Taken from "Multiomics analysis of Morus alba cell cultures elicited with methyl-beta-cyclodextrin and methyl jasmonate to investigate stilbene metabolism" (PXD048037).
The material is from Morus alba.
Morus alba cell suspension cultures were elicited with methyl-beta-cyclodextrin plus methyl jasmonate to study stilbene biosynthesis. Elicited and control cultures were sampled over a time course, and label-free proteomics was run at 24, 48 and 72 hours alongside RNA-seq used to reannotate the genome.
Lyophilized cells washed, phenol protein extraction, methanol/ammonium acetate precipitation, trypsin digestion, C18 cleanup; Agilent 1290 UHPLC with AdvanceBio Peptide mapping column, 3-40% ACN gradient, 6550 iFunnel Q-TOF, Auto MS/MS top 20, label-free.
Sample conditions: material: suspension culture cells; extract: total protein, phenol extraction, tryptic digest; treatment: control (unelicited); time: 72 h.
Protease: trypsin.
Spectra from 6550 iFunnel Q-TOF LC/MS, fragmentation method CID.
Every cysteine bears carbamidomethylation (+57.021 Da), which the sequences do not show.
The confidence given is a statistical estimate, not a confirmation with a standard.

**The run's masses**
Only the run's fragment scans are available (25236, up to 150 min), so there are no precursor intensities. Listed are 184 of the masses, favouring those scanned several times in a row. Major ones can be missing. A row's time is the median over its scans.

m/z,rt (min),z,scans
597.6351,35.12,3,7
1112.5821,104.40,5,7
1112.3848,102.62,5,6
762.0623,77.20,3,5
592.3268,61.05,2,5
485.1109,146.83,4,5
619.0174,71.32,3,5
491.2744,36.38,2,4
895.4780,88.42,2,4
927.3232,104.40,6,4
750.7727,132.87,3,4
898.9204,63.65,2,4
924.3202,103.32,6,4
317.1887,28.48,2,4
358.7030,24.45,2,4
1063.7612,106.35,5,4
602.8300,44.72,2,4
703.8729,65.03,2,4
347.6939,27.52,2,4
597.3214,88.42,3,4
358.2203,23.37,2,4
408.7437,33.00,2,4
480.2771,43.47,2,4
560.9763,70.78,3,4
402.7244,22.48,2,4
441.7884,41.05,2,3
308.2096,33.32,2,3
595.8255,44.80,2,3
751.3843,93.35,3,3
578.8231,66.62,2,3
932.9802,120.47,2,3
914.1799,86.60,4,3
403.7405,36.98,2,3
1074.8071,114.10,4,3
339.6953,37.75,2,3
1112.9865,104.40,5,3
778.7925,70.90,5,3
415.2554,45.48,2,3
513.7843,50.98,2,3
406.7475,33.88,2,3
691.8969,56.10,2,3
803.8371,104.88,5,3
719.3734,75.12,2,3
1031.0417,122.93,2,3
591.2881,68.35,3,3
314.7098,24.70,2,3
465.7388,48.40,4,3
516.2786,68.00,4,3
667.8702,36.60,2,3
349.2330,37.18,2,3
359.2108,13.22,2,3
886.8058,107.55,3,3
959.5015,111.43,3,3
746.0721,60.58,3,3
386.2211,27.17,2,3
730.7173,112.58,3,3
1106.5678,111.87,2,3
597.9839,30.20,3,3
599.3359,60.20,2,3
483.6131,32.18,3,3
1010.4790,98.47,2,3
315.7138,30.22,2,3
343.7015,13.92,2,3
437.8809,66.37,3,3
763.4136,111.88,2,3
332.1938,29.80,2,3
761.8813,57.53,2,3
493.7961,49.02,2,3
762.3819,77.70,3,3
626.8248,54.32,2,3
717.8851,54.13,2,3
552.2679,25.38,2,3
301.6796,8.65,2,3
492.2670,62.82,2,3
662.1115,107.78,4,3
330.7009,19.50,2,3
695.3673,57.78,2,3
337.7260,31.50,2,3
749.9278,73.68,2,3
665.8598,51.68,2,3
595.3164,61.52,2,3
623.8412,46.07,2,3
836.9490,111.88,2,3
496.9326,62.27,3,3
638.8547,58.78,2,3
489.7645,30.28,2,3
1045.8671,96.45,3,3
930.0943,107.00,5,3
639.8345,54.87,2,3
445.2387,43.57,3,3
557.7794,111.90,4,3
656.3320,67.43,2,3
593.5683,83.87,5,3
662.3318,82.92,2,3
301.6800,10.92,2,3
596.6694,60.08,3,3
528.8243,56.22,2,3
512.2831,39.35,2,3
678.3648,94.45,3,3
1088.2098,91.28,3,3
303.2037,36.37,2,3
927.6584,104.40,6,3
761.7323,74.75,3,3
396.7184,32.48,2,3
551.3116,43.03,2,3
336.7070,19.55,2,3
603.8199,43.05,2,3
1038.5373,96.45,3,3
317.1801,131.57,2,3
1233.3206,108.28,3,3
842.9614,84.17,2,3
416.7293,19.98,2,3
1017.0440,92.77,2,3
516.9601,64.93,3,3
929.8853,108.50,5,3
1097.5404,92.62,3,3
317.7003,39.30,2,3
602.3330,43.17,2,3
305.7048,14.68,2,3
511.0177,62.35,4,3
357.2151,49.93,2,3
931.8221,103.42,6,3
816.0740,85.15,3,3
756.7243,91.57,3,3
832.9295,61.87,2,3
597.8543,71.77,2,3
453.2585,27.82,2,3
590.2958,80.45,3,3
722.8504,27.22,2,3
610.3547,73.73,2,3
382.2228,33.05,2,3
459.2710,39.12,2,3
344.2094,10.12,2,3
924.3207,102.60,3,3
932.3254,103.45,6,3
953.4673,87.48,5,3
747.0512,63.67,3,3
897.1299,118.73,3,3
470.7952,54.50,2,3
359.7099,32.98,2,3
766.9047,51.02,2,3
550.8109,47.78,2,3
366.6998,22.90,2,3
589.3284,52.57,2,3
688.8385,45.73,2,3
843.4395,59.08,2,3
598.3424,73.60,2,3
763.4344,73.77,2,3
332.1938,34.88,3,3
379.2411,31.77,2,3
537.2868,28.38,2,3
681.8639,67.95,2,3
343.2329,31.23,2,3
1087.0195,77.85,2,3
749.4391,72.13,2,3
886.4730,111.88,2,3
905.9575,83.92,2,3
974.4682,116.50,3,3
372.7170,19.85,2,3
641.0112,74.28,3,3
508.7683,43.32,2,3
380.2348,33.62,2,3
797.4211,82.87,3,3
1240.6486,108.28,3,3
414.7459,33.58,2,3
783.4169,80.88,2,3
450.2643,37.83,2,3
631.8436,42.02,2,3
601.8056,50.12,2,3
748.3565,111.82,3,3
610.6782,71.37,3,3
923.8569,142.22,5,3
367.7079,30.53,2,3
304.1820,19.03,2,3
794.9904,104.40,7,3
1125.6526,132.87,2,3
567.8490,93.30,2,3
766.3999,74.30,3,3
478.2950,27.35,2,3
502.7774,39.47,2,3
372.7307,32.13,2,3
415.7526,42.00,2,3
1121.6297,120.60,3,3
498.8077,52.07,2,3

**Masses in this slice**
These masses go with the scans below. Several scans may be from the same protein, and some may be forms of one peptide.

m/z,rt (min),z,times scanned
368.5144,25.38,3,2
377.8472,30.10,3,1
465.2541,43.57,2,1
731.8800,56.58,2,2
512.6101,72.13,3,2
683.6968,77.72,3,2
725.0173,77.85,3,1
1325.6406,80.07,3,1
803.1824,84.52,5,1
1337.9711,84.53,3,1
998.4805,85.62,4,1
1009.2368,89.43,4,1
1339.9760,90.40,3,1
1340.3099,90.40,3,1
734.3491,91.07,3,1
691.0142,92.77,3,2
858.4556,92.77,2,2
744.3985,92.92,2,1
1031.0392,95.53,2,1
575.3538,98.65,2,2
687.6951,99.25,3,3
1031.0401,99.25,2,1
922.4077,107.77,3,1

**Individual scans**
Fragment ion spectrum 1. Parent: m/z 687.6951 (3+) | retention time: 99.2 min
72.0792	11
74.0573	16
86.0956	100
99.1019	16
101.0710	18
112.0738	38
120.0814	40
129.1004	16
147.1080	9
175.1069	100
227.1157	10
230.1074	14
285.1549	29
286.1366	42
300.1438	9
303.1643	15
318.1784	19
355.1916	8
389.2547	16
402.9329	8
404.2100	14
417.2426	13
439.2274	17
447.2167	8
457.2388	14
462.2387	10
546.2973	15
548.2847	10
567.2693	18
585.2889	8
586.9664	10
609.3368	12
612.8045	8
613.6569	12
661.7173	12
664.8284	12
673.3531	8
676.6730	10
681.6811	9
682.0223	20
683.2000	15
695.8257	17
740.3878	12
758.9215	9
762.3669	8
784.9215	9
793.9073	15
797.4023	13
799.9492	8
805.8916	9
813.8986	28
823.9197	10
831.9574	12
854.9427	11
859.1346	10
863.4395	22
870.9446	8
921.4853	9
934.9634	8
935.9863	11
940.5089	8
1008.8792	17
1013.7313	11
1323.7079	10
Peak identities: none
Likeliest peptide: unidentified

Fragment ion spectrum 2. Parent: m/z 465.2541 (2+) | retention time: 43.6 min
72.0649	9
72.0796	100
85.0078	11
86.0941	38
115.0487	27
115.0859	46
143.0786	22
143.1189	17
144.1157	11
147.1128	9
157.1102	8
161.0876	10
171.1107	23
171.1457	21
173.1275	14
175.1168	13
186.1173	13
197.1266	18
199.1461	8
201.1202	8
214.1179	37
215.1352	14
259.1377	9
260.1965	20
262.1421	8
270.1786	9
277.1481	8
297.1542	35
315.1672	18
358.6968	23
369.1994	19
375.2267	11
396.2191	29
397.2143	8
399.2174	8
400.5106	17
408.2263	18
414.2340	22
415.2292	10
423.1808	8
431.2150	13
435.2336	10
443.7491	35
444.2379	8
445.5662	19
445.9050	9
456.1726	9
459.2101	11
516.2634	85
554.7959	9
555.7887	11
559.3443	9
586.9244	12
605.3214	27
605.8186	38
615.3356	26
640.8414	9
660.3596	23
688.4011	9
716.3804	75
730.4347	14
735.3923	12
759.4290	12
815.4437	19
Peak identities:
175.1168,y1 +R
369.1994,y3 +GH
516.2634,y4 +F
615.3356,y5 +V
716.3804,y6 +T
358.6968,y6++
815.4437,y7 +V
408.2263,y7++
115.0487,b1 +(+43.01)-A
214.1179,b2 +V
315.1672,b3 +T
414.2340,b4 +V
399.2174,y7-H2O++
297.1542,b3-H2O
396.2191,b4-H2O
72.0796,immonium V
Likeliest peptide: (+43.01)-AVTVFGHR
Conf.: 90%
Also possible: none
Source protein: Glyceraldehyde-3-phosphate dehydrogenase (L484_006727, W9RTC6, Morus notabilis)

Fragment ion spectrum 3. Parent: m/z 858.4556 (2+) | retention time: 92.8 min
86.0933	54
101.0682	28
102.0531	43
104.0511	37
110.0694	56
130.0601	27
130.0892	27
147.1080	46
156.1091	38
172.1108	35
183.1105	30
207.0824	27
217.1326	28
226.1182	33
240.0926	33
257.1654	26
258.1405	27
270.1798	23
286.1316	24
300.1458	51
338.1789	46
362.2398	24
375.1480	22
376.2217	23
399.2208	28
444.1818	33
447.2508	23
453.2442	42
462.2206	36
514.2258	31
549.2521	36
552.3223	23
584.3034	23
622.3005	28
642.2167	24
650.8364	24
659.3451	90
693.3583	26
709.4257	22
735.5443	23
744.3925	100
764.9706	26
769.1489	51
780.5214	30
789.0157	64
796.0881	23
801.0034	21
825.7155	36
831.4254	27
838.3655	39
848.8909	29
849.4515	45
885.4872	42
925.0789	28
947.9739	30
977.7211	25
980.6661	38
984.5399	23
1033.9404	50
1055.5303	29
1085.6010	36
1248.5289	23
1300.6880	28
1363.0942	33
Peak identities:
376.2217,y3 +TQK
447.2508,y4 +A
885.4872,y8
984.5399,y9 +V
1085.6010,y10 +T
659.3451,y12++ +MT
744.3925,y14++ +GL
399.2208,b4
831.4254,b8
1055.5303,b10 +HS
650.8364,y12-NH3++
258.1405,a3
849.4515,precursor-H2O++
338.1789,int. TVH
104.0511,immonium M
110.0694,immonium H
Likeliest peptide: VEGLMTTVHSITATQK
Conf.: 99%
Also possible: none
Source protein: Glyceraldehyde-3-phosphate dehydrogenase (L484_006727, W9RTC6, Morus notabilis)

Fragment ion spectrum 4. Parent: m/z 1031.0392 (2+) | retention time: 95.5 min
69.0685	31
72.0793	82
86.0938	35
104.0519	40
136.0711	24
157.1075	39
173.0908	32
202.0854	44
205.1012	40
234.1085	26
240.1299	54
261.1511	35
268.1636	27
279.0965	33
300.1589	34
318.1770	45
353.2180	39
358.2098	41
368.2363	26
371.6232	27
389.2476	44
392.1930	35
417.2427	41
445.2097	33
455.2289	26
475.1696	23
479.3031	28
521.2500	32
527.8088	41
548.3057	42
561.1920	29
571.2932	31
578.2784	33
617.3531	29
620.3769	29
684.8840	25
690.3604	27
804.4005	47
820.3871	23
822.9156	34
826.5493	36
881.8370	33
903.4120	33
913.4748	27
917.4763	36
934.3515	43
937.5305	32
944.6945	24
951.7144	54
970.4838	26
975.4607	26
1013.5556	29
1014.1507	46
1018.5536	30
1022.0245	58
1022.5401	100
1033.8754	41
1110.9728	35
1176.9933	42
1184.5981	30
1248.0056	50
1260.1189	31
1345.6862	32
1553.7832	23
Peak identities:
548.3057,y5
913.4748,y8 +HS(+27.99)I
1345.6862,y12
822.9156,y15++ +EGL
205.1012,b2 +FG
318.1770,b3 +I
417.2427,b4 +V
358.2098,y3-H2O
1022.0245,precursor-H2O++
1022.5401,precursor-NH3++
72.0793,immonium V
86.0938,immonium L/I
104.0519,immonium M
Likeliest peptide: FGIVEGLMTTVHS(+27.99)ITATQK
Conf.: 20%
Also possible: FGIVEGLMTTVHSITATQK(+27.99) (confidence 15%); something unlisted (confidence 65%)
The doubt is over which residue is modified.
Source protein: Glyceraldehyde-3-phosphate dehydrogenase (L484_006727, W9RTC6, Morus notabilis), if the peptide is right

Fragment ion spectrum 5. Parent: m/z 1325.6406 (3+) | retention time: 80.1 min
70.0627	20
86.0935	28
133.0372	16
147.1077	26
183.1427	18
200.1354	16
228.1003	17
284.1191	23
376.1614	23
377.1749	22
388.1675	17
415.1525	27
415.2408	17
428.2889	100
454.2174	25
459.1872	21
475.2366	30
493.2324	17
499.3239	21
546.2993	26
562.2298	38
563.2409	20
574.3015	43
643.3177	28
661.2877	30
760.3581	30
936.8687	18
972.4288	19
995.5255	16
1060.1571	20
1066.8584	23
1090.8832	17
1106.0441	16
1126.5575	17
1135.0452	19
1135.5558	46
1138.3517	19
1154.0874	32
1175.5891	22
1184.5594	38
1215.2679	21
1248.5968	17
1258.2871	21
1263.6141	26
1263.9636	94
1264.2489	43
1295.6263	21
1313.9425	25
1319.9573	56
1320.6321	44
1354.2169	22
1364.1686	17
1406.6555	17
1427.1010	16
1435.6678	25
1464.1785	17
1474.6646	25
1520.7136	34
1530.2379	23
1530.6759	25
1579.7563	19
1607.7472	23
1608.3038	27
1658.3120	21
Peak identities:
428.2889,y4
499.3239,y5 +A
1248.5968,y11
1406.6555,y13 +AS
1520.7136,y14 +N
1607.7472,y15 +S
1530.2379,y27++
1579.7563,y28++ +V
1608.3038,y29++ +G
1263.6141,y34+++
284.1191,b3 +DAP
562.2298,b5 +MF
661.2877,b6 +V
760.3581,b7 +V
1135.0452,b20++
1184.5594,b21++ +V
1320.6321,b24++ +SNA
1364.1686,b25++ +S
1464.1785,y26-H2O++
1126.5575,b20-NH3++
1175.5891,b21-H2O++
1435.6678,b26-NH3++
1319.9573,precursor-NH3+++
475.2366,int. PMFV
574.3015,int. PMFVV
70.0627,immonium P
86.0935,immonium L/I
1135.5558,b20++ iso1
Likeliest peptide: DAPMFVVGVNEHEYKPELNVVSNASCTTNCLAPLAK
Conf.: 90%
Also possible: none
Source protein: a variant or close relative of Glyceraldehyde-3-phosphate dehydrogenase (L484_006727, W9RTC6, Morus notabilis)

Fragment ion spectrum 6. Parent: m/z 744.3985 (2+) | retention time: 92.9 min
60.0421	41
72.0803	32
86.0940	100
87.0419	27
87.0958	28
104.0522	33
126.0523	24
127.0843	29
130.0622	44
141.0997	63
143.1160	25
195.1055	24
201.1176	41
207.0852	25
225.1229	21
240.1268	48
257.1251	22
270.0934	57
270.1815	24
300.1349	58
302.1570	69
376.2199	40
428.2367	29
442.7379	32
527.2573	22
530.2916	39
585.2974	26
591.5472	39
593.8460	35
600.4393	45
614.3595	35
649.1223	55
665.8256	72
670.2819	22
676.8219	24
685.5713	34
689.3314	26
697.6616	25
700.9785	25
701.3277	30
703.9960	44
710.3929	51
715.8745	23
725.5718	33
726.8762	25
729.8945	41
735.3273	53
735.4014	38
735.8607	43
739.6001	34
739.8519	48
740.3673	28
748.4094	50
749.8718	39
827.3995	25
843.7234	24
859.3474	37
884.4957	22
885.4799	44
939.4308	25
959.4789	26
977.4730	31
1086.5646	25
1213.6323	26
Against scan 3, this peptide measures about 228.11 Da lighter. The peaks in common include scan 3's y3 and y8. Moved by the same mass: that scan's b10 to 827.3995 (b8 here).
Peak identities:
376.2199,y3 +TQK
748.4094,y7
885.4799,y8 +H
715.8745,y13++
302.1570,b3 +GLM
740.3673,b7
827.3995,b8 +S
1213.6323,b12
530.2916,y5-H2O
585.2974,b6-H2O
143.1160,a2
735.4014,precursor-H2O++
72.0803,immonium V
86.0940,immonium L/I
104.0522,immonium M
Likeliest peptide: GLMTTVHSITATQK
Conf.: 98%
Also possible: none
Source protein: Glyceraldehyde-3-phosphate dehydrogenase (L484_006727, W9RTC6, Morus notabilis)

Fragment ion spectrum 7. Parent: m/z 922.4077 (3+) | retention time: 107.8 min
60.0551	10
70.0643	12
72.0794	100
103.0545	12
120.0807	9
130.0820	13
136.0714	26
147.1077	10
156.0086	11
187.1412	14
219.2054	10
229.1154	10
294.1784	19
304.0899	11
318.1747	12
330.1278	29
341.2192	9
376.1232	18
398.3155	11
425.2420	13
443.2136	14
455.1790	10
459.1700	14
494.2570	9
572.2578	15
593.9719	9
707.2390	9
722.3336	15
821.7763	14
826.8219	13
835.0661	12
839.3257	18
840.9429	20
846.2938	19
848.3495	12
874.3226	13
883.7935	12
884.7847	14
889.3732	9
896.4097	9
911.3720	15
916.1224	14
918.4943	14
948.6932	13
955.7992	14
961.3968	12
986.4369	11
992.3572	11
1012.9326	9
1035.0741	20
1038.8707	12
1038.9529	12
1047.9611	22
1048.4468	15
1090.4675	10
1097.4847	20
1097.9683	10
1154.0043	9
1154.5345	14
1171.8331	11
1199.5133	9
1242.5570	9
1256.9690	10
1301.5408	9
Peak identities:
294.1784,y2 +FK
1199.5133,y9
1047.9611,y17++
1097.4847,y18++ +V
1154.0043,y19++ +L
330.1278,b3 +DDV
459.1700,b4 +E
572.2578,b5 +L
1038.9529,y17-H2O++
70.0643,immonium P
72.0794,immonium V
120.0807,immonium F
Likeliest peptide: DDVELVAVNDPFITTDYMTYMFK, carrying a calcium ion in place of two protons (+37.947 Da) at an undetermined site
Conf.: 40%
Also possible: something unlisted (confidence 60%)
Source protein: Glyceraldehyde-3-phosphate dehydrogenase (L484_006727, W9RTC6, Morus notabilis) (or a close relative), if the peptide is right

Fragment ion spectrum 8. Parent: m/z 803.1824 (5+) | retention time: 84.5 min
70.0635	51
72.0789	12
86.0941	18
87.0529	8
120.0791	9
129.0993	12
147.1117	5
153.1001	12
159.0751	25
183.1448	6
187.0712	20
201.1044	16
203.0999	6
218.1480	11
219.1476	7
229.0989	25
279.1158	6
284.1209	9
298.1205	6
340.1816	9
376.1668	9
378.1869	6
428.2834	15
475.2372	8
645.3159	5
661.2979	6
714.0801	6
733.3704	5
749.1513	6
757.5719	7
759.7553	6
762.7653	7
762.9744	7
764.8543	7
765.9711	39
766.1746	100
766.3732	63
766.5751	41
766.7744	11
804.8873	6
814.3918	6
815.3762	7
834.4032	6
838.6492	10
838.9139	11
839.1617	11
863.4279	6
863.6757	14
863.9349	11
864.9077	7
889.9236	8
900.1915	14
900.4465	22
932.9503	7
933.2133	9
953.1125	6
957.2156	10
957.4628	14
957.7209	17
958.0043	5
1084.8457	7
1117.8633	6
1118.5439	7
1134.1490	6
Peak identities: none
Likeliest peptide: unknown

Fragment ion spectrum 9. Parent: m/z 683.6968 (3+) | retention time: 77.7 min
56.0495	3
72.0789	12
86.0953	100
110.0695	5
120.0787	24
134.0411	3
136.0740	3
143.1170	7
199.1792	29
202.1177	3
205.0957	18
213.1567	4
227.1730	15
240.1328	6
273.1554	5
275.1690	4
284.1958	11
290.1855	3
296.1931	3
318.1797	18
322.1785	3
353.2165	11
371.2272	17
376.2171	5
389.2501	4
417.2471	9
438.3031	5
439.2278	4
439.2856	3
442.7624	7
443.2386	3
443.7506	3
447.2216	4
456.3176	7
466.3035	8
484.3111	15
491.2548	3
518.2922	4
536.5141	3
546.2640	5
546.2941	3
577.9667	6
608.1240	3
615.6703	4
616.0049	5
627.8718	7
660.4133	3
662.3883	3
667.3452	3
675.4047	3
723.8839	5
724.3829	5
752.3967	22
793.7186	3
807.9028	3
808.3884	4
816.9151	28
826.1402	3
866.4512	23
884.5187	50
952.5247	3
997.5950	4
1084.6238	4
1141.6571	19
Peak identities:
275.1690,y2 +QK
376.2171,y3 +T
443.2386,y8++
667.3452,y12++
723.8839,y13++ +L
752.3967,y14++ +G
816.9151,y15++ +E
866.4512,y16++ +V
577.9667,y16+++
205.0957,b2 +FG
318.1797,b3 +I
417.2471,b4 +V
546.2941,b5 +E
807.9028,y15-H2O++
808.3884,y15-NH3++
290.1855,a3
389.2501,a4
439.2278,int. TTVH
72.0789,immonium V
86.0953,immonium L/I
110.0695,immonium H
120.0787,immonium F
724.3829,y13++ iso1
Likeliest peptide: FGIVEGLM(+15.99)TTVHSITATQK
Conf.: 99%
Also possible: none
Source protein: Glyceraldehyde-3-phosphate dehydrogenase (L484_006727, W9RTC6, Morus notabilis)
Further peaks fit a co-eluting peptide: IIGSLPVGLTELR [z=2] - b2 227.1730, b3 284.1958, b4 371.2272, b5 484.3111, y4 518.2922, y8 884.5187, y9 997.5950, y11 1141.6571

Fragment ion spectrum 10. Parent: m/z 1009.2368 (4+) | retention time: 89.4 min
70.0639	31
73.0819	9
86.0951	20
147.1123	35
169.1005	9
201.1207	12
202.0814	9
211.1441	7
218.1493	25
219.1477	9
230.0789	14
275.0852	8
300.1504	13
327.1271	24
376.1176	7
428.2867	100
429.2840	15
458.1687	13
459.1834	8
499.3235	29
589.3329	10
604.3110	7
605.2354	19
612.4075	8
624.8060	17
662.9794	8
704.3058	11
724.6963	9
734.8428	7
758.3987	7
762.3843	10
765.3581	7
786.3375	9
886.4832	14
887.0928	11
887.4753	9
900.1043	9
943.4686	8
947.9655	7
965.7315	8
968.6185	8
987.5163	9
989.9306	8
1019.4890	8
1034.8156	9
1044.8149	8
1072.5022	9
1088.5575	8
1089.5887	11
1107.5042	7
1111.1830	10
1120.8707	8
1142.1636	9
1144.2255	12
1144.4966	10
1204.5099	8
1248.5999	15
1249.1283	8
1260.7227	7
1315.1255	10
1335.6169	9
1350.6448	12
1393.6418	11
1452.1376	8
Peak identities:
147.1123,y1 +K
218.1493,y2 +A
428.2867,y4 +PL
499.3235,y5 +A
612.4075,y6 +L
886.4832,y8 +NC
987.5163,y9 +T
1088.5575,y10 +T
1248.5999,y11 +C
624.8060,y11++
1335.6169,y12 +S
230.0789,b2 +(+43.01)-DA
327.1271,b3 +P
458.1687,b4 +M
605.2354,b5 +F
704.3058,b6 +V
1393.6418,b25++
201.1207,y2-NH3
202.0814,a2
211.1441,int. PL
70.0639,immonium P
86.0951,immonium L/I
Likeliest peptide: (+43.01)-DAPMFVVGVNEH(+15.99)EYKPELNVVSNASCTTNCLAPLAK
Conf.: 25%
Also possible: (+43.01)-DAPMFVVGVNEHEYKP(+15.99)ELNVVSNASCTTNCLAPLAK (confidence 15%); something unlisted (confidence 60%)
The doubt is over which residue is modified.
Source protein: a variant or close relative of Glyceraldehyde-3-phosphate dehydrogenase (L484_006727, W9RTC6, Morus notabilis), if the peptide is right

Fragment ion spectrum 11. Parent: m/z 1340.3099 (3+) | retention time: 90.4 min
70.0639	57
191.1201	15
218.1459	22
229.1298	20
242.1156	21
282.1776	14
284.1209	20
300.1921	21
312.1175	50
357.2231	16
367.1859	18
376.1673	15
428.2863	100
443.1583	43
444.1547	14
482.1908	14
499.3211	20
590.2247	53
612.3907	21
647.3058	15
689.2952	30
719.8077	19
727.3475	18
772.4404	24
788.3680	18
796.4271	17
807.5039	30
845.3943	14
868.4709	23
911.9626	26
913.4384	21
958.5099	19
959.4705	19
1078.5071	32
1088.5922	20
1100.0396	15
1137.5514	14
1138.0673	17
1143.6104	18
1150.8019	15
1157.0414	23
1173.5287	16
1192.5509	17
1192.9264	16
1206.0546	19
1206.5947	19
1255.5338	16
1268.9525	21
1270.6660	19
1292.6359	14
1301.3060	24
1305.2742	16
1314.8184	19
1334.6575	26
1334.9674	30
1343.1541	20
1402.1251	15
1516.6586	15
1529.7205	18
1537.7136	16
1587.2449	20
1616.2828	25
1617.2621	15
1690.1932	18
Peak identities:
218.1459,y2 +AK
428.2863,y4 +PL
499.3211,y5 +A
772.4404,y7 +CL
1088.5922,y10 +TTN
1138.0673,y21++
1616.2828,y29++
1268.9525,y34+++
1292.6359,y35+++ +A
312.1175,b3 +(+27.99)-DAP
443.1583,b4 +M
590.2247,b5 +F
689.2952,b6 +V
788.3680,b7 +V
845.3943,b8 +G
1157.0414,b20++
1206.5947,b21++ +V
1529.7205,y27-NH3++
284.1209,a3
376.1673,int. PMF
70.0639,immonium P
Likeliest peptide: (+27.99)-DAPMFVVGVNEHEYKP(+15.99)ELNVVSNASCTTNCLAPLAK
Conf.: 25%
Also possible: (+27.99)-DAPMFVVGVNEH(+15.99)EYKPELNVVSNASCTTNCLAPLAK (confidence 15%); something unlisted (confidence 60%)
The doubt is over which residue is modified.
Source protein: a variant or close relative of Glyceraldehyde-3-phosphate dehydrogenase (L484_006727, W9RTC6, Morus notabilis), if the peptide is right

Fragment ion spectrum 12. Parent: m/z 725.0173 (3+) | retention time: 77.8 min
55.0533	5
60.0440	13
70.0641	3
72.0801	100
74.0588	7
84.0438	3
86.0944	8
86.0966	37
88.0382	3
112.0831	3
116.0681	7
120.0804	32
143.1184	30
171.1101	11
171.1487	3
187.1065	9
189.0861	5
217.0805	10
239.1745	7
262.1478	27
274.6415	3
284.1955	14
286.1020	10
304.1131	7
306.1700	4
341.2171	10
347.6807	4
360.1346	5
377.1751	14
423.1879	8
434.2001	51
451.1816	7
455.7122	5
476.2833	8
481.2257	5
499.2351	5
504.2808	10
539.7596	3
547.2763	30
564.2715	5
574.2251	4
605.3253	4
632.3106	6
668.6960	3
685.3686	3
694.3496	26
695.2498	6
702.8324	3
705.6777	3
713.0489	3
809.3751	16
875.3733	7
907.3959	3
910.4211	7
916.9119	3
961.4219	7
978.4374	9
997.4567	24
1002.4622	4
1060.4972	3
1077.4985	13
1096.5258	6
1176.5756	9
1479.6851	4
Peak identities:
262.1478,y2 +SR
377.1751,y3 +D
434.2001,y4 +G
547.2763,y5 +I
694.3496,y6 +F
347.6807,y6++
809.3751,y7 +D
910.4211,y8 +T
455.7122,y8++
997.4567,y9 +S
499.2351,y9++
1096.5258,y10 +V
916.9119,y16++
171.1101,b2 +GI
284.1955,b3 +L
341.2171,b4 +G
504.2808,b5 +Y
605.3253,b6 +T
978.4374,b9 +EED
1077.4985,b10 +V
1176.5756,b11 +V
1479.6851,b14 +STD
539.7596,y10-H2O++
143.1184,a2
476.2833,a5
187.1065,int. VS
189.0861,int. ST
217.0805,int. TD
286.1020,int. STD-H2O
304.1131,int. STD
451.1816,int. GYTE
60.0440,immonium S
72.0801,immonium V
74.0588,immonium T
84.0438,immonium E-H2O
86.0966,immonium L/I
88.0382,immonium D
120.0804,immonium F
Likeliest peptide: GILGYTEEDVVSTDFIGDSR
Conf.: 99%
Also possible: none
Source protein: a variant or close relative of Glyceraldehyde-3-phosphate dehydrogenase (L484_006727, W9RTC6, Morus notabilis)

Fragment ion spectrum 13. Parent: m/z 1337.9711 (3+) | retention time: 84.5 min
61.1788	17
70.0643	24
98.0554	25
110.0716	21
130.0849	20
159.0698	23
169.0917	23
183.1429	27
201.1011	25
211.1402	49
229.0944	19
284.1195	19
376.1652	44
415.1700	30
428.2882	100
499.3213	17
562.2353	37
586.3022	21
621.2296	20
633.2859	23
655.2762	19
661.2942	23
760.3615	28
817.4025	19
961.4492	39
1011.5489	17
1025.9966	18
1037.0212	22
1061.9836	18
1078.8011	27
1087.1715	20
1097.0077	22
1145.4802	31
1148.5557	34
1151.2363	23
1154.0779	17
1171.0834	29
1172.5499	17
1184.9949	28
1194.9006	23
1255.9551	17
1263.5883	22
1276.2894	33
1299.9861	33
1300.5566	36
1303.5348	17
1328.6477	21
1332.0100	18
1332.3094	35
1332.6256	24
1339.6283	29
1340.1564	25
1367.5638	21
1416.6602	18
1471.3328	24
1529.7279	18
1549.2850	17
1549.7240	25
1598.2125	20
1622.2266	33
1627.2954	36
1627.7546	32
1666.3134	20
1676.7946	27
Peak identities:
428.2882,y4
499.3213,y5 +A
1148.5557,y21++
284.1195,b3 +DAP
415.1700,b4 +M
562.2353,b5 +F
661.2942,b6 +V
760.3615,b7 +V
817.4025,b8 +G
1097.0077,b19++
130.0849,y1-NH3
1332.3094,precursor-NH3+++
70.0643,immonium P
110.0716,immonium H
Likeliest peptide: DAPMFVVGVNEHEYKPELDIVSNASCTTNCLAPLAK + a sodium ion in place of a proton (+21.982 Da) (site open)
Conf.: 40%
Also possible: something unlisted (confidence 60%)
Source protein: Glyceraldehyde-3-phosphate dehydrogenase (L484_006727, W9RTC6, Morus notabilis), if the peptide is right

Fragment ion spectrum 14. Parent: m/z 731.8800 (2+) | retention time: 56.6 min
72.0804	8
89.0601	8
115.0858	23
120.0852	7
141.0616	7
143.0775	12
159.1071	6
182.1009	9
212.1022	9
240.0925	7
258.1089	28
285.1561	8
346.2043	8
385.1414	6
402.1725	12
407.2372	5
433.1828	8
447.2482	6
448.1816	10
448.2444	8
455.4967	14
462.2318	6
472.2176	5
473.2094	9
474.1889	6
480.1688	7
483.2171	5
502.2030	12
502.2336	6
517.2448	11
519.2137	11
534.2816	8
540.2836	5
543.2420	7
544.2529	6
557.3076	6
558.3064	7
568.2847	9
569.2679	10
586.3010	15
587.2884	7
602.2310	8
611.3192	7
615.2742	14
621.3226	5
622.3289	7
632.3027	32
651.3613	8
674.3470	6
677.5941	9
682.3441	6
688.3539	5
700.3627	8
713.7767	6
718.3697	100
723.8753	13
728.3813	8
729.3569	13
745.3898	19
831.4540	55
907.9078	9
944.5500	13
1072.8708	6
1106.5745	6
Peak identities:
346.2043,y4
447.2482,y5 +T
534.2816,y6 +S
621.3226,y7 +S
718.3697,y8 +P
831.4540,y9 +I
944.5500,y10 +I
258.1089,b3 +AAS(+27.99)
519.2137,b5 +FN
632.3027,b6 +I
745.3898,b7 +I
700.3627,y8-H2O
502.2030,b5-NH3
615.2742,b6-NH3
115.0858,a2
448.1816,int. AS(+27.99)FN
Likeliest peptide: AAS(+27.99)FNIIPSSTGAAK
Conf.: 50%
Also possible: (+27.99)-AASFNIIPSSTGAAK (confidence 35%)
The doubt is over which residue is modified.
Source protein: Glyceraldehyde-3-phosphate dehydrogenase (L484_006727, W9RTC6, Morus notabilis)

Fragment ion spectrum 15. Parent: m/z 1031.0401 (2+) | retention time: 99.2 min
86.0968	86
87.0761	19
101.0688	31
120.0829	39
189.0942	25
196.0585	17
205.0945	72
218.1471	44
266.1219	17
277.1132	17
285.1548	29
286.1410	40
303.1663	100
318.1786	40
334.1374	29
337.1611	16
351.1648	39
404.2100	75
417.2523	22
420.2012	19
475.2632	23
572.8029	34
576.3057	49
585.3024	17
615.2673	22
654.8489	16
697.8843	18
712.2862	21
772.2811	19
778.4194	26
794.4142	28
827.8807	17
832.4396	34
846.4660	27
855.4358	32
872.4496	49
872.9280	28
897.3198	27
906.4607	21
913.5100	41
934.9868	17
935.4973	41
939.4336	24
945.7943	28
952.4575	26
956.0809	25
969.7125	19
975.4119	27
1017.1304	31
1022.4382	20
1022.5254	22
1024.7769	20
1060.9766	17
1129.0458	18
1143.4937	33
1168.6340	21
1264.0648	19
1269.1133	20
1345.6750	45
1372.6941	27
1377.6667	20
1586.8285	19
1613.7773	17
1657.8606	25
Peak identities:
303.1663,y2 +QK(+27.99)
404.2100,y3 +T
576.3057,y5 +TA
1345.6750,y12
872.4496,y16++
205.0945,b2 +FG
318.1786,b3 +I
417.2523,b4 +V
1372.6941,b13
1586.8285,b15 +IT
1657.8606,b16 +A
285.1548,y2-H2O
286.1410,y2-NH3
585.3024,b6-H2O
934.9868,b18-H2O++
1022.5254,precursor-NH3++
86.0968,immonium L/I
120.0829,immonium F
Likeliest peptide: FGIVEGLMTTVHSITATQK(+27.99)
Conf.: 40%
Also possible: something unlisted (confidence 60%)
Source protein: Glyceraldehyde-3-phosphate dehydrogenase (L484_006727, W9RTC6, Morus notabilis), if the peptide is right

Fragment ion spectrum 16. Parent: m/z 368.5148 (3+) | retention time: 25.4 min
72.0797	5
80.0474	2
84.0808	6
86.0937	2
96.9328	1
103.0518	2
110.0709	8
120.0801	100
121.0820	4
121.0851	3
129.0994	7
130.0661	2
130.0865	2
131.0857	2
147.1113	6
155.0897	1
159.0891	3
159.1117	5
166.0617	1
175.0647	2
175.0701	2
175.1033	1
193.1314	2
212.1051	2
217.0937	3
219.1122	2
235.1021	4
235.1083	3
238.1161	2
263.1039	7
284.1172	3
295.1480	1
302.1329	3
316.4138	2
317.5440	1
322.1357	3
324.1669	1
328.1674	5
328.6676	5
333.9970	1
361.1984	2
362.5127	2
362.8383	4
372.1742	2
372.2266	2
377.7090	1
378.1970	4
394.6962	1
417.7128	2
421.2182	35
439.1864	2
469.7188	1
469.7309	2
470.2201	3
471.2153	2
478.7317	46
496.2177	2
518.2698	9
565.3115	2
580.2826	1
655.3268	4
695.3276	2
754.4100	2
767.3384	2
Peak identities:
147.1113,y1 +K
518.2698,y4 +GQW
655.3268,y5 +H
328.1674,y5++
754.4100,y6 +V
377.7090,y6++
421.2182,y7++ +S
478.7317,y8++ +D
263.1039,b2 +FD
130.0865,y1-NH3
469.7309,y8-H2O++
470.2201,y8-NH3++
235.1083,a2
322.1357,a3
362.5127,precursor-H2O+++
362.8383,precursor-NH3+++
302.1329,int. DSV
324.1669,int. SVH
72.0797,immonium V
84.0808,immonium K-NH3
110.0709,immonium H
120.0801,immonium F
159.0891,immonium W
121.0820,immonium F iso1
121.0851,immonium F iso1
Likeliest peptide: FDSVHGQWK
Conf.: 99%
Also possible: none
Source protein: Glyceraldehyde-3-phosphate dehydrogenase (L484_006727, W9RTC6, Morus notabilis)

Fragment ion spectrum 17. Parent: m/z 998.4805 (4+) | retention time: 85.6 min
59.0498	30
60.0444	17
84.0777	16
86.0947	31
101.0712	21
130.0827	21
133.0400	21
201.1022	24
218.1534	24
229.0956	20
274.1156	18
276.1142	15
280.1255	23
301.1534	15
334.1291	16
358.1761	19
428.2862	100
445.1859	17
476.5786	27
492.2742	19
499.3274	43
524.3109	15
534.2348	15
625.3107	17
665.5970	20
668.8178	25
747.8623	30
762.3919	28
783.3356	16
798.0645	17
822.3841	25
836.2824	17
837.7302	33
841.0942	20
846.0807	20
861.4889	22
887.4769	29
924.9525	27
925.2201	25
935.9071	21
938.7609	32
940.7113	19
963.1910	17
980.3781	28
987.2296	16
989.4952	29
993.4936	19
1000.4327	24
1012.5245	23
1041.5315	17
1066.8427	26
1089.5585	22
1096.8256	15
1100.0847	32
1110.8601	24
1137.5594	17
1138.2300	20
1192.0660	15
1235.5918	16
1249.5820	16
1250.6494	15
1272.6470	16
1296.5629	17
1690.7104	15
Peak identities:
218.1534,y2 +AK
428.2862,y4 +PL
499.3274,y5 +A
887.4769,y8 +N(+0.98)CL
1089.5585,y10 +TT
1249.5820,y11 +C
625.3107,y11++
668.8178,y12++ +S
1110.8601,y30+++
1192.0660,b21++
1235.5918,b22++ +S
60.0444,immonium S
86.0947,immonium L/I
Likeliest peptide: DAPMFVVGVNEHEYKPELDIVSNASCTTN(+0.98)CLAPLAK
Conf.: 85%
Also possible: something unlisted (confidence 15%)
Source protein: Glyceraldehyde-3-phosphate dehydrogenase (L484_006727, W9RTC6, Morus notabilis)

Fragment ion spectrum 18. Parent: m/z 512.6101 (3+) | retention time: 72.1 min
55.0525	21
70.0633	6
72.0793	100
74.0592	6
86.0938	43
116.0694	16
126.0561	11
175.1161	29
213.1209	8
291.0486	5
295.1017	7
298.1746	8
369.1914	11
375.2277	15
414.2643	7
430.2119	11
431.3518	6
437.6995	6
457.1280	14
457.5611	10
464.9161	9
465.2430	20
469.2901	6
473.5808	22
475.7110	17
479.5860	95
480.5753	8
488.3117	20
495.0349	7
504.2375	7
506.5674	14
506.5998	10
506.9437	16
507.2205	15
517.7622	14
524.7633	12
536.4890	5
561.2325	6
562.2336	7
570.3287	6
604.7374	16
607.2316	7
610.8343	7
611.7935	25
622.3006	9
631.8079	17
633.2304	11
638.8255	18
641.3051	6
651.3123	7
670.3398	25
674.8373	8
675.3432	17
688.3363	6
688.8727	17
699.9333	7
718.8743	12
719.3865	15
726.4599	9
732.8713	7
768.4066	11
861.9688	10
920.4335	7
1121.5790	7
Peak identities:
175.1161,y1 +R
375.2277,y3 +TV
488.3117,y4 +L
641.3051,y5 +D(+37.95)
670.3398,y12++
718.8743,y13++ +P
298.1746,b3 +VPT
1121.5790,y10-H2O
506.5998,precursor-H2O+++
70.0633,immonium P
72.0793,immonium V
74.0592,immonium T
86.0938,immonium L/I
Likeliest peptide: VPTVNVSVVDLTVR plus a calcium ion in place of two protons (+37.947 Da), site not determined
Conf.: 90%
Also possible: none
Source protein: a variant or close relative of Glyceraldehyde-3-phosphate dehydrogenase (L484_006727, W9RTC6, Morus notabilis)

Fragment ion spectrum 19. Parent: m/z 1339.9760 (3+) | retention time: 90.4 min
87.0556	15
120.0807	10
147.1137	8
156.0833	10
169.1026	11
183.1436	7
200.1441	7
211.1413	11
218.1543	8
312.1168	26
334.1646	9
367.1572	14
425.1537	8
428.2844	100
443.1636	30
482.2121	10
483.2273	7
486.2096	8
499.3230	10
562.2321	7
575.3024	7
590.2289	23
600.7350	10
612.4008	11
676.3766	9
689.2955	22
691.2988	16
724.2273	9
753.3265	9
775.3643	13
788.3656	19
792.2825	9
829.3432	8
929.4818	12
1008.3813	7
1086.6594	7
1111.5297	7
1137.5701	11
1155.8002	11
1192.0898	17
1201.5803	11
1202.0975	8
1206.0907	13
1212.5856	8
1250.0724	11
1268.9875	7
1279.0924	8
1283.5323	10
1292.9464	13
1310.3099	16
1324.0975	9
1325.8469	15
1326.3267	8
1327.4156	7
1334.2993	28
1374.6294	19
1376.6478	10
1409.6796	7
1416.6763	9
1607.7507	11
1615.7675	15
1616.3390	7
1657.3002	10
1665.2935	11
Peak identities:
147.1137,y1 +K
218.1543,y2 +A
428.2844,y4 +PL
499.3230,y5 +A
612.4008,y6 +L
1607.7507,y15
1137.5701,y21++
1615.7675,y29++
1665.2935,y30++ +V
312.1168,b3 +(+27.99)-DAP
443.1636,b4 +M
590.2289,b5 +F
689.2955,b6 +V
788.3656,b7 +V
1206.0907,b21++
425.1537,b4-H2O
1376.6478,b25-H2O++
562.2321,a5
1334.2993,precursor-NH3+++
87.0556,immonium N
120.0807,immonium F
Likeliest peptide: (+27.99)-DAPMFVVGVNEHEYKPELDIVSNASCTTNCLAPLAK
Conf.: 40%
Also possible: something unlisted (confidence 60%)
Source protein: Glyceraldehyde-3-phosphate dehydrogenase (L484_006727, W9RTC6, Morus notabilis), if the peptide is right

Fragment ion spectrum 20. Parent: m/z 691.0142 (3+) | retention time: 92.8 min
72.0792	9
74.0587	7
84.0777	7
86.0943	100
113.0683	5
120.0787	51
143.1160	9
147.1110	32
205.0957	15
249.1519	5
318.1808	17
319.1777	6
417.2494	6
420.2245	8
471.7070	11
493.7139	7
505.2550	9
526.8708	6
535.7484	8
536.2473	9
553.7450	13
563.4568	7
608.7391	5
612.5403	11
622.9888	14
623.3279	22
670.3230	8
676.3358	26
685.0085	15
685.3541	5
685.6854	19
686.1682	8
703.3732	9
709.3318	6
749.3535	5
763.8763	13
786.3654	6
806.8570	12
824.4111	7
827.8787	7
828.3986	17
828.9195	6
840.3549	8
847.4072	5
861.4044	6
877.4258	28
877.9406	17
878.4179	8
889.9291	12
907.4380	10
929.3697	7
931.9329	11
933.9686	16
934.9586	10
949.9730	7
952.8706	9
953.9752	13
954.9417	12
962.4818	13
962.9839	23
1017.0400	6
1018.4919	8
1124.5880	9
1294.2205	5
Peak identities:
147.1110,y1 +K
74.0587,y1++
827.8787,y15++
877.4258,y16++ +V
933.9686,y17++ +I
962.4818,y18++ +G
205.0957,b2 +FG
318.1808,b3 +I
417.2494,b4 +V
953.9752,y18-NH3++
889.9291,b17-H2O++
685.0085,precursor-H2O+++
72.0792,immonium V
86.0943,immonium L/I
120.0787,immonium F
962.9839,y18++ iso1
Likeliest peptide: FGIVEGLMTTVHSITATQK with a calcium ion in place of two protons (+37.947 Da); the site is not settled
Conf.: 35%
Also possible: something unlisted (confidence 65%)
Source protein: Glyceraldehyde-3-phosphate dehydrogenase (L484_006727, W9RTC6, Morus notabilis), if the peptide is right

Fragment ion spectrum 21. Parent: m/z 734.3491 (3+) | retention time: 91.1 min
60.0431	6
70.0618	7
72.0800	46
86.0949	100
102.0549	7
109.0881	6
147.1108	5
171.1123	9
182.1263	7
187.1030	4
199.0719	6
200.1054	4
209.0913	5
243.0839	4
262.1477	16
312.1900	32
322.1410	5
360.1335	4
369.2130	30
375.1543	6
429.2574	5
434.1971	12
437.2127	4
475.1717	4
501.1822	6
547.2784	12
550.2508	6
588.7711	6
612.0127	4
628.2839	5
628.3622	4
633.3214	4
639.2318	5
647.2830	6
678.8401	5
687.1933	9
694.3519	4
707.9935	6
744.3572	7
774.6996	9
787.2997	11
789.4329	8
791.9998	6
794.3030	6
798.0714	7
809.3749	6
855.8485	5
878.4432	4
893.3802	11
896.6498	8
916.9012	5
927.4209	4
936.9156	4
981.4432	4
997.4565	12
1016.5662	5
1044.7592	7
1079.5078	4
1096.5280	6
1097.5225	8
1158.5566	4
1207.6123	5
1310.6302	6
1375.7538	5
Relative to scan 12, the neutral mass is about 28.00 Da heavier. Shared peaks include that scan's y2, y4, y5, y6, y7, y9, y10 and y16++. Moved by the same mass: scan 12's b3 to 312.1900, b4 to 369.2130, b6 to 633.3214.
Peak identities:
262.1477,y2 +SR
434.1971,y4 +GD
547.2784,y5 +I
694.3519,y6 +F
809.3749,y7 +D
997.4565,y9 +ST
1096.5280,y10 +V
1310.6302,y12 +DV
916.9012,y16++
312.1900,b3 +(+27.99)-GIL
369.2130,b4 +G
633.3214,b6 +YT
209.0913,y4-NH3++
1079.5078,y10-NH3
936.9156,y17-NH3++
744.3572,b7-H2O
171.1123,a2
322.1410,int. GYT
60.0431,immonium S
72.0800,immonium V
86.0949,immonium L/I
102.0549,immonium E
Likeliest peptide: (+27.99)-GILGYTEEDVVSTDFIGDSR
Conf.: 80%
Also possible: something unlisted (confidence 20%)
Source protein: a variant or close relative of Glyceraldehyde-3-phosphate dehydrogenase (L484_006727, W9RTC6, Morus notabilis), if the peptide is right

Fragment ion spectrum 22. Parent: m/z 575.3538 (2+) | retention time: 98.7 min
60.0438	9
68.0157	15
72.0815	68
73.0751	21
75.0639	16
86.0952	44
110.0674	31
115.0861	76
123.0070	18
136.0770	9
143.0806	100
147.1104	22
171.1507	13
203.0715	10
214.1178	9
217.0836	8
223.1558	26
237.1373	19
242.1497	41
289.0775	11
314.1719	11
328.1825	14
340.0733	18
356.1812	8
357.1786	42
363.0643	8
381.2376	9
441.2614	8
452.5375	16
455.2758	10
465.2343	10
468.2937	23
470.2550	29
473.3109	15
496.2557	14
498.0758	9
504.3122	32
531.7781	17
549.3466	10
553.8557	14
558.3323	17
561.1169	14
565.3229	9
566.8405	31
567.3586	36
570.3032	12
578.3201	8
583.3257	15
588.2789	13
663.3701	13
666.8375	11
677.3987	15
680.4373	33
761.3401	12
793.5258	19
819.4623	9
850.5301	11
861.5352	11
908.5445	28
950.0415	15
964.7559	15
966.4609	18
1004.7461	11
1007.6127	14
Peak identities:
147.1104,y1 +K
468.2937,y4 +HIA
567.3586,y5 +V
680.4373,y6 +I
793.5258,y7 +L
908.5445,y8 +D
1007.6127,y9 +V
504.3122,y9++
143.0806,b1 +(+43.01)-V
242.1497,b2 +V
357.1786,b3 +D
470.2550,b4 +L
819.4623,b7 +IVH
565.3229,b5-H2O
115.0861,a1
566.8405,precursor-NH3++
328.1825,int. VDL
72.0815,immonium V
86.0952,immonium L/I
Likeliest peptide: (+43.01)-VVDLIVHIAK
Conf.: 90%
Also possible: none
Source protein: a variant or close relative of Glyceraldehyde-3-phosphate dehydrogenase (L484_006727, W9RTC6, Morus notabilis)

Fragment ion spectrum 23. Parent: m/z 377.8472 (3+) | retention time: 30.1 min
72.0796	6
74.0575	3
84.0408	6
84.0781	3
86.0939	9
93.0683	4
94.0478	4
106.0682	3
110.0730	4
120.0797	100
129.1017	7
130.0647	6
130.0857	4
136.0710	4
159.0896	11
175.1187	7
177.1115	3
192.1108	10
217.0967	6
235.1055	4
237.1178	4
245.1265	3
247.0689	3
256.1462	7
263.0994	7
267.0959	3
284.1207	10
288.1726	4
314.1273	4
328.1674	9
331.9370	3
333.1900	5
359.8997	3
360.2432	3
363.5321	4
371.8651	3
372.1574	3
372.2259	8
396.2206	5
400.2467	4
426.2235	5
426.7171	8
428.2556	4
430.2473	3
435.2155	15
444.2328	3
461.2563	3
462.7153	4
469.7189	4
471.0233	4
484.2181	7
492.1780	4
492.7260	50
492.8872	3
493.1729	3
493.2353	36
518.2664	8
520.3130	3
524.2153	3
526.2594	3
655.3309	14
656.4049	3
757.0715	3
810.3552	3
Relative to scan 16, this peptide measures about 28.00 Da heavier. Shared peaks include scan 16's b2, y4, y5 and y5++. Shifted by that mass, divided by the ion's charge: that scan's y7++ to 435.2155, y8++ to 492.7260.
Peak identities:
333.1900,y2 +WK
461.2563,y3 +Q
518.2664,y4 +G
655.3309,y5 +H
328.1674,y5++
435.2155,y7++ +S(+27.99)V
492.7260,y8++ +D
263.0994,b2 +FD
129.1017,y1-H2O
130.0857,y1-NH3
444.2328,y3-NH3
484.2181,y8-NH3++
235.1055,a2
72.0796,immonium V
110.0730,immonium H
120.0797,immonium F
159.0896,immonium W
Likeliest peptide: FDS(+27.99)VHGQWK
Conf.: 90%
Also possible: none
Source protein: Glyceraldehyde-3-phosphate dehydrogenase (L484_006727, W9RTC6, Morus notabilis)

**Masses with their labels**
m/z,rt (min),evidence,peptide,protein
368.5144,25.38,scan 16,FDSVHGQWK,Glyceraldehyde-3-phosphate dehydrogenase (W9RTC6)
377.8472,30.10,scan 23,FDS(+27.99)VHGQWK,Glyceraldehyde-3-phosphate dehydrogenase (W9RTC6)
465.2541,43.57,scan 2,(+43.01)-AVTVFGHR,Glyceraldehyde-3-phosphate dehydrogenase (W9RTC6)
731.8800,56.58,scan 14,AAS(+27.99)FNIIPSSTGAAK (site uncertain),Glyceraldehyde-3-phosphate dehydrogenase (W9RTC6)
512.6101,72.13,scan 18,VPTVNVSVVDLTVR with a calcium ion in place of two protons (+37.947 Da) (unlocalised),a variant or close relative of Glyceraldehyde-3-phosphate dehydrogenase (W9RTC6)
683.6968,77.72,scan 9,FGIVEGLM(+15.99)TTVHSITATQK,Glyceraldehyde-3-phosphate dehydrogenase (W9RTC6)
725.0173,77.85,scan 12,GILGYTEEDVVSTDFIGDSR,a variant or close relative of Glyceraldehyde-3-phosphate dehydrogenase (W9RTC6)
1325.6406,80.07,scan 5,DAPMFVVGVNEHEYKPELNVVSNASCTTNCLAPLAK,a variant or close relative of Glyceraldehyde-3-phosphate dehydrogenase (W9RTC6)
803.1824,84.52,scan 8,unknown,-
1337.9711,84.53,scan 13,"DAPMFVVGVNEHEYKPELDIVSNASCTTNCLAPLAK and a sodium ion in place of a proton (+21.982 Da), position not fixed by the fragments (only a guess)","Glyceraldehyde-3-phosphate dehydrogenase (W9RTC6), if the peptide is right"
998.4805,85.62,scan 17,DAPMFVVGVNEHEYKPELDIVSNASCTTN(+0.98)CLAPLAK,Glyceraldehyde-3-phosphate dehydrogenase (W9RTC6)
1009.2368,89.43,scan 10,(+43.01)-DAPMFVVGVNEH(+15.99)EYKPELNVVSNASCTTNCLAPLAK (only a guess),"a variant or close relative of Glyceraldehyde-3-phosphate dehydrogenase (W9RTC6), if the peptide is right"
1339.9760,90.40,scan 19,(+27.99)-DAPMFVVGVNEHEYKPELDIVSNASCTTNCLAPLAK (only a guess),"Glyceraldehyde-3-phosphate dehydrogenase (W9RTC6), if the peptide is right"
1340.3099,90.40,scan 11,(+27.99)-DAPMFVVGVNEHEYKP(+15.99)ELNVVSNASCTTNCLAPLAK (only a guess),"a variant or close relative of Glyceraldehyde-3-phosphate dehydrogenase (W9RTC6), if the peptide is right"
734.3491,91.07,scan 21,(+27.99)-GILGYTEEDVVSTDFIGDSR (uncertain),"a variant or close relative of Glyceraldehyde-3-phosphate dehydrogenase (W9RTC6), if the peptide is right"
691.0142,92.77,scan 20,"FGIVEGLMTTVHSITATQK, carrying a calcium ion in place of two protons (+37.947 Da) at an undetermined site (only a guess)","Glyceraldehyde-3-phosphate dehydrogenase (W9RTC6), if the peptide is right"
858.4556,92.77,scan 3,VEGLMTTVHSITATQK,Glyceraldehyde-3-phosphate dehydrogenase (W9RTC6)
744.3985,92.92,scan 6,GLMTTVHSITATQK,Glyceraldehyde-3-phosphate dehydrogenase (W9RTC6)
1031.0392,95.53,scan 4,FGIVEGLMTTVHS(+27.99)ITATQK (only a guess),"Glyceraldehyde-3-phosphate dehydrogenase (W9RTC6), if the peptide is right"
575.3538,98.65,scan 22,(+43.01)-VVDLIVHIAK,a variant or close relative of Glyceraldehyde-3-phosphate dehydrogenase (W9RTC6)
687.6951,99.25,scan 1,unknown,-
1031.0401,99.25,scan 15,FGIVEGLMTTVHSITATQK(+27.99) (only a guess),"Glyceraldehyde-3-phosphate dehydrogenase (W9RTC6), if the peptide is right"
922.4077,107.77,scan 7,"DDVELVAVNDPFITTDYMTYMFK, carrying a calcium ion in place of two protons (+37.947 Da) at an undetermined site (only a guess)","Glyceraldehyde-3-phosphate dehydrogenase (W9RTC6) (or a close relative), if the peptide is right"

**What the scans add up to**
- Scans 2, 3, 5, 6, 9, 12, 14, 16, 17, 18, 22 and 23: 11 peptides of Glyceraldehyde-3-phosphate dehydrogenase (L484_006727, W9RTC6, Morus notabilis) or of its close relatives. Scans 4, 7, 10, 11, 13, 15, 19, 20 and 21 may belong here too.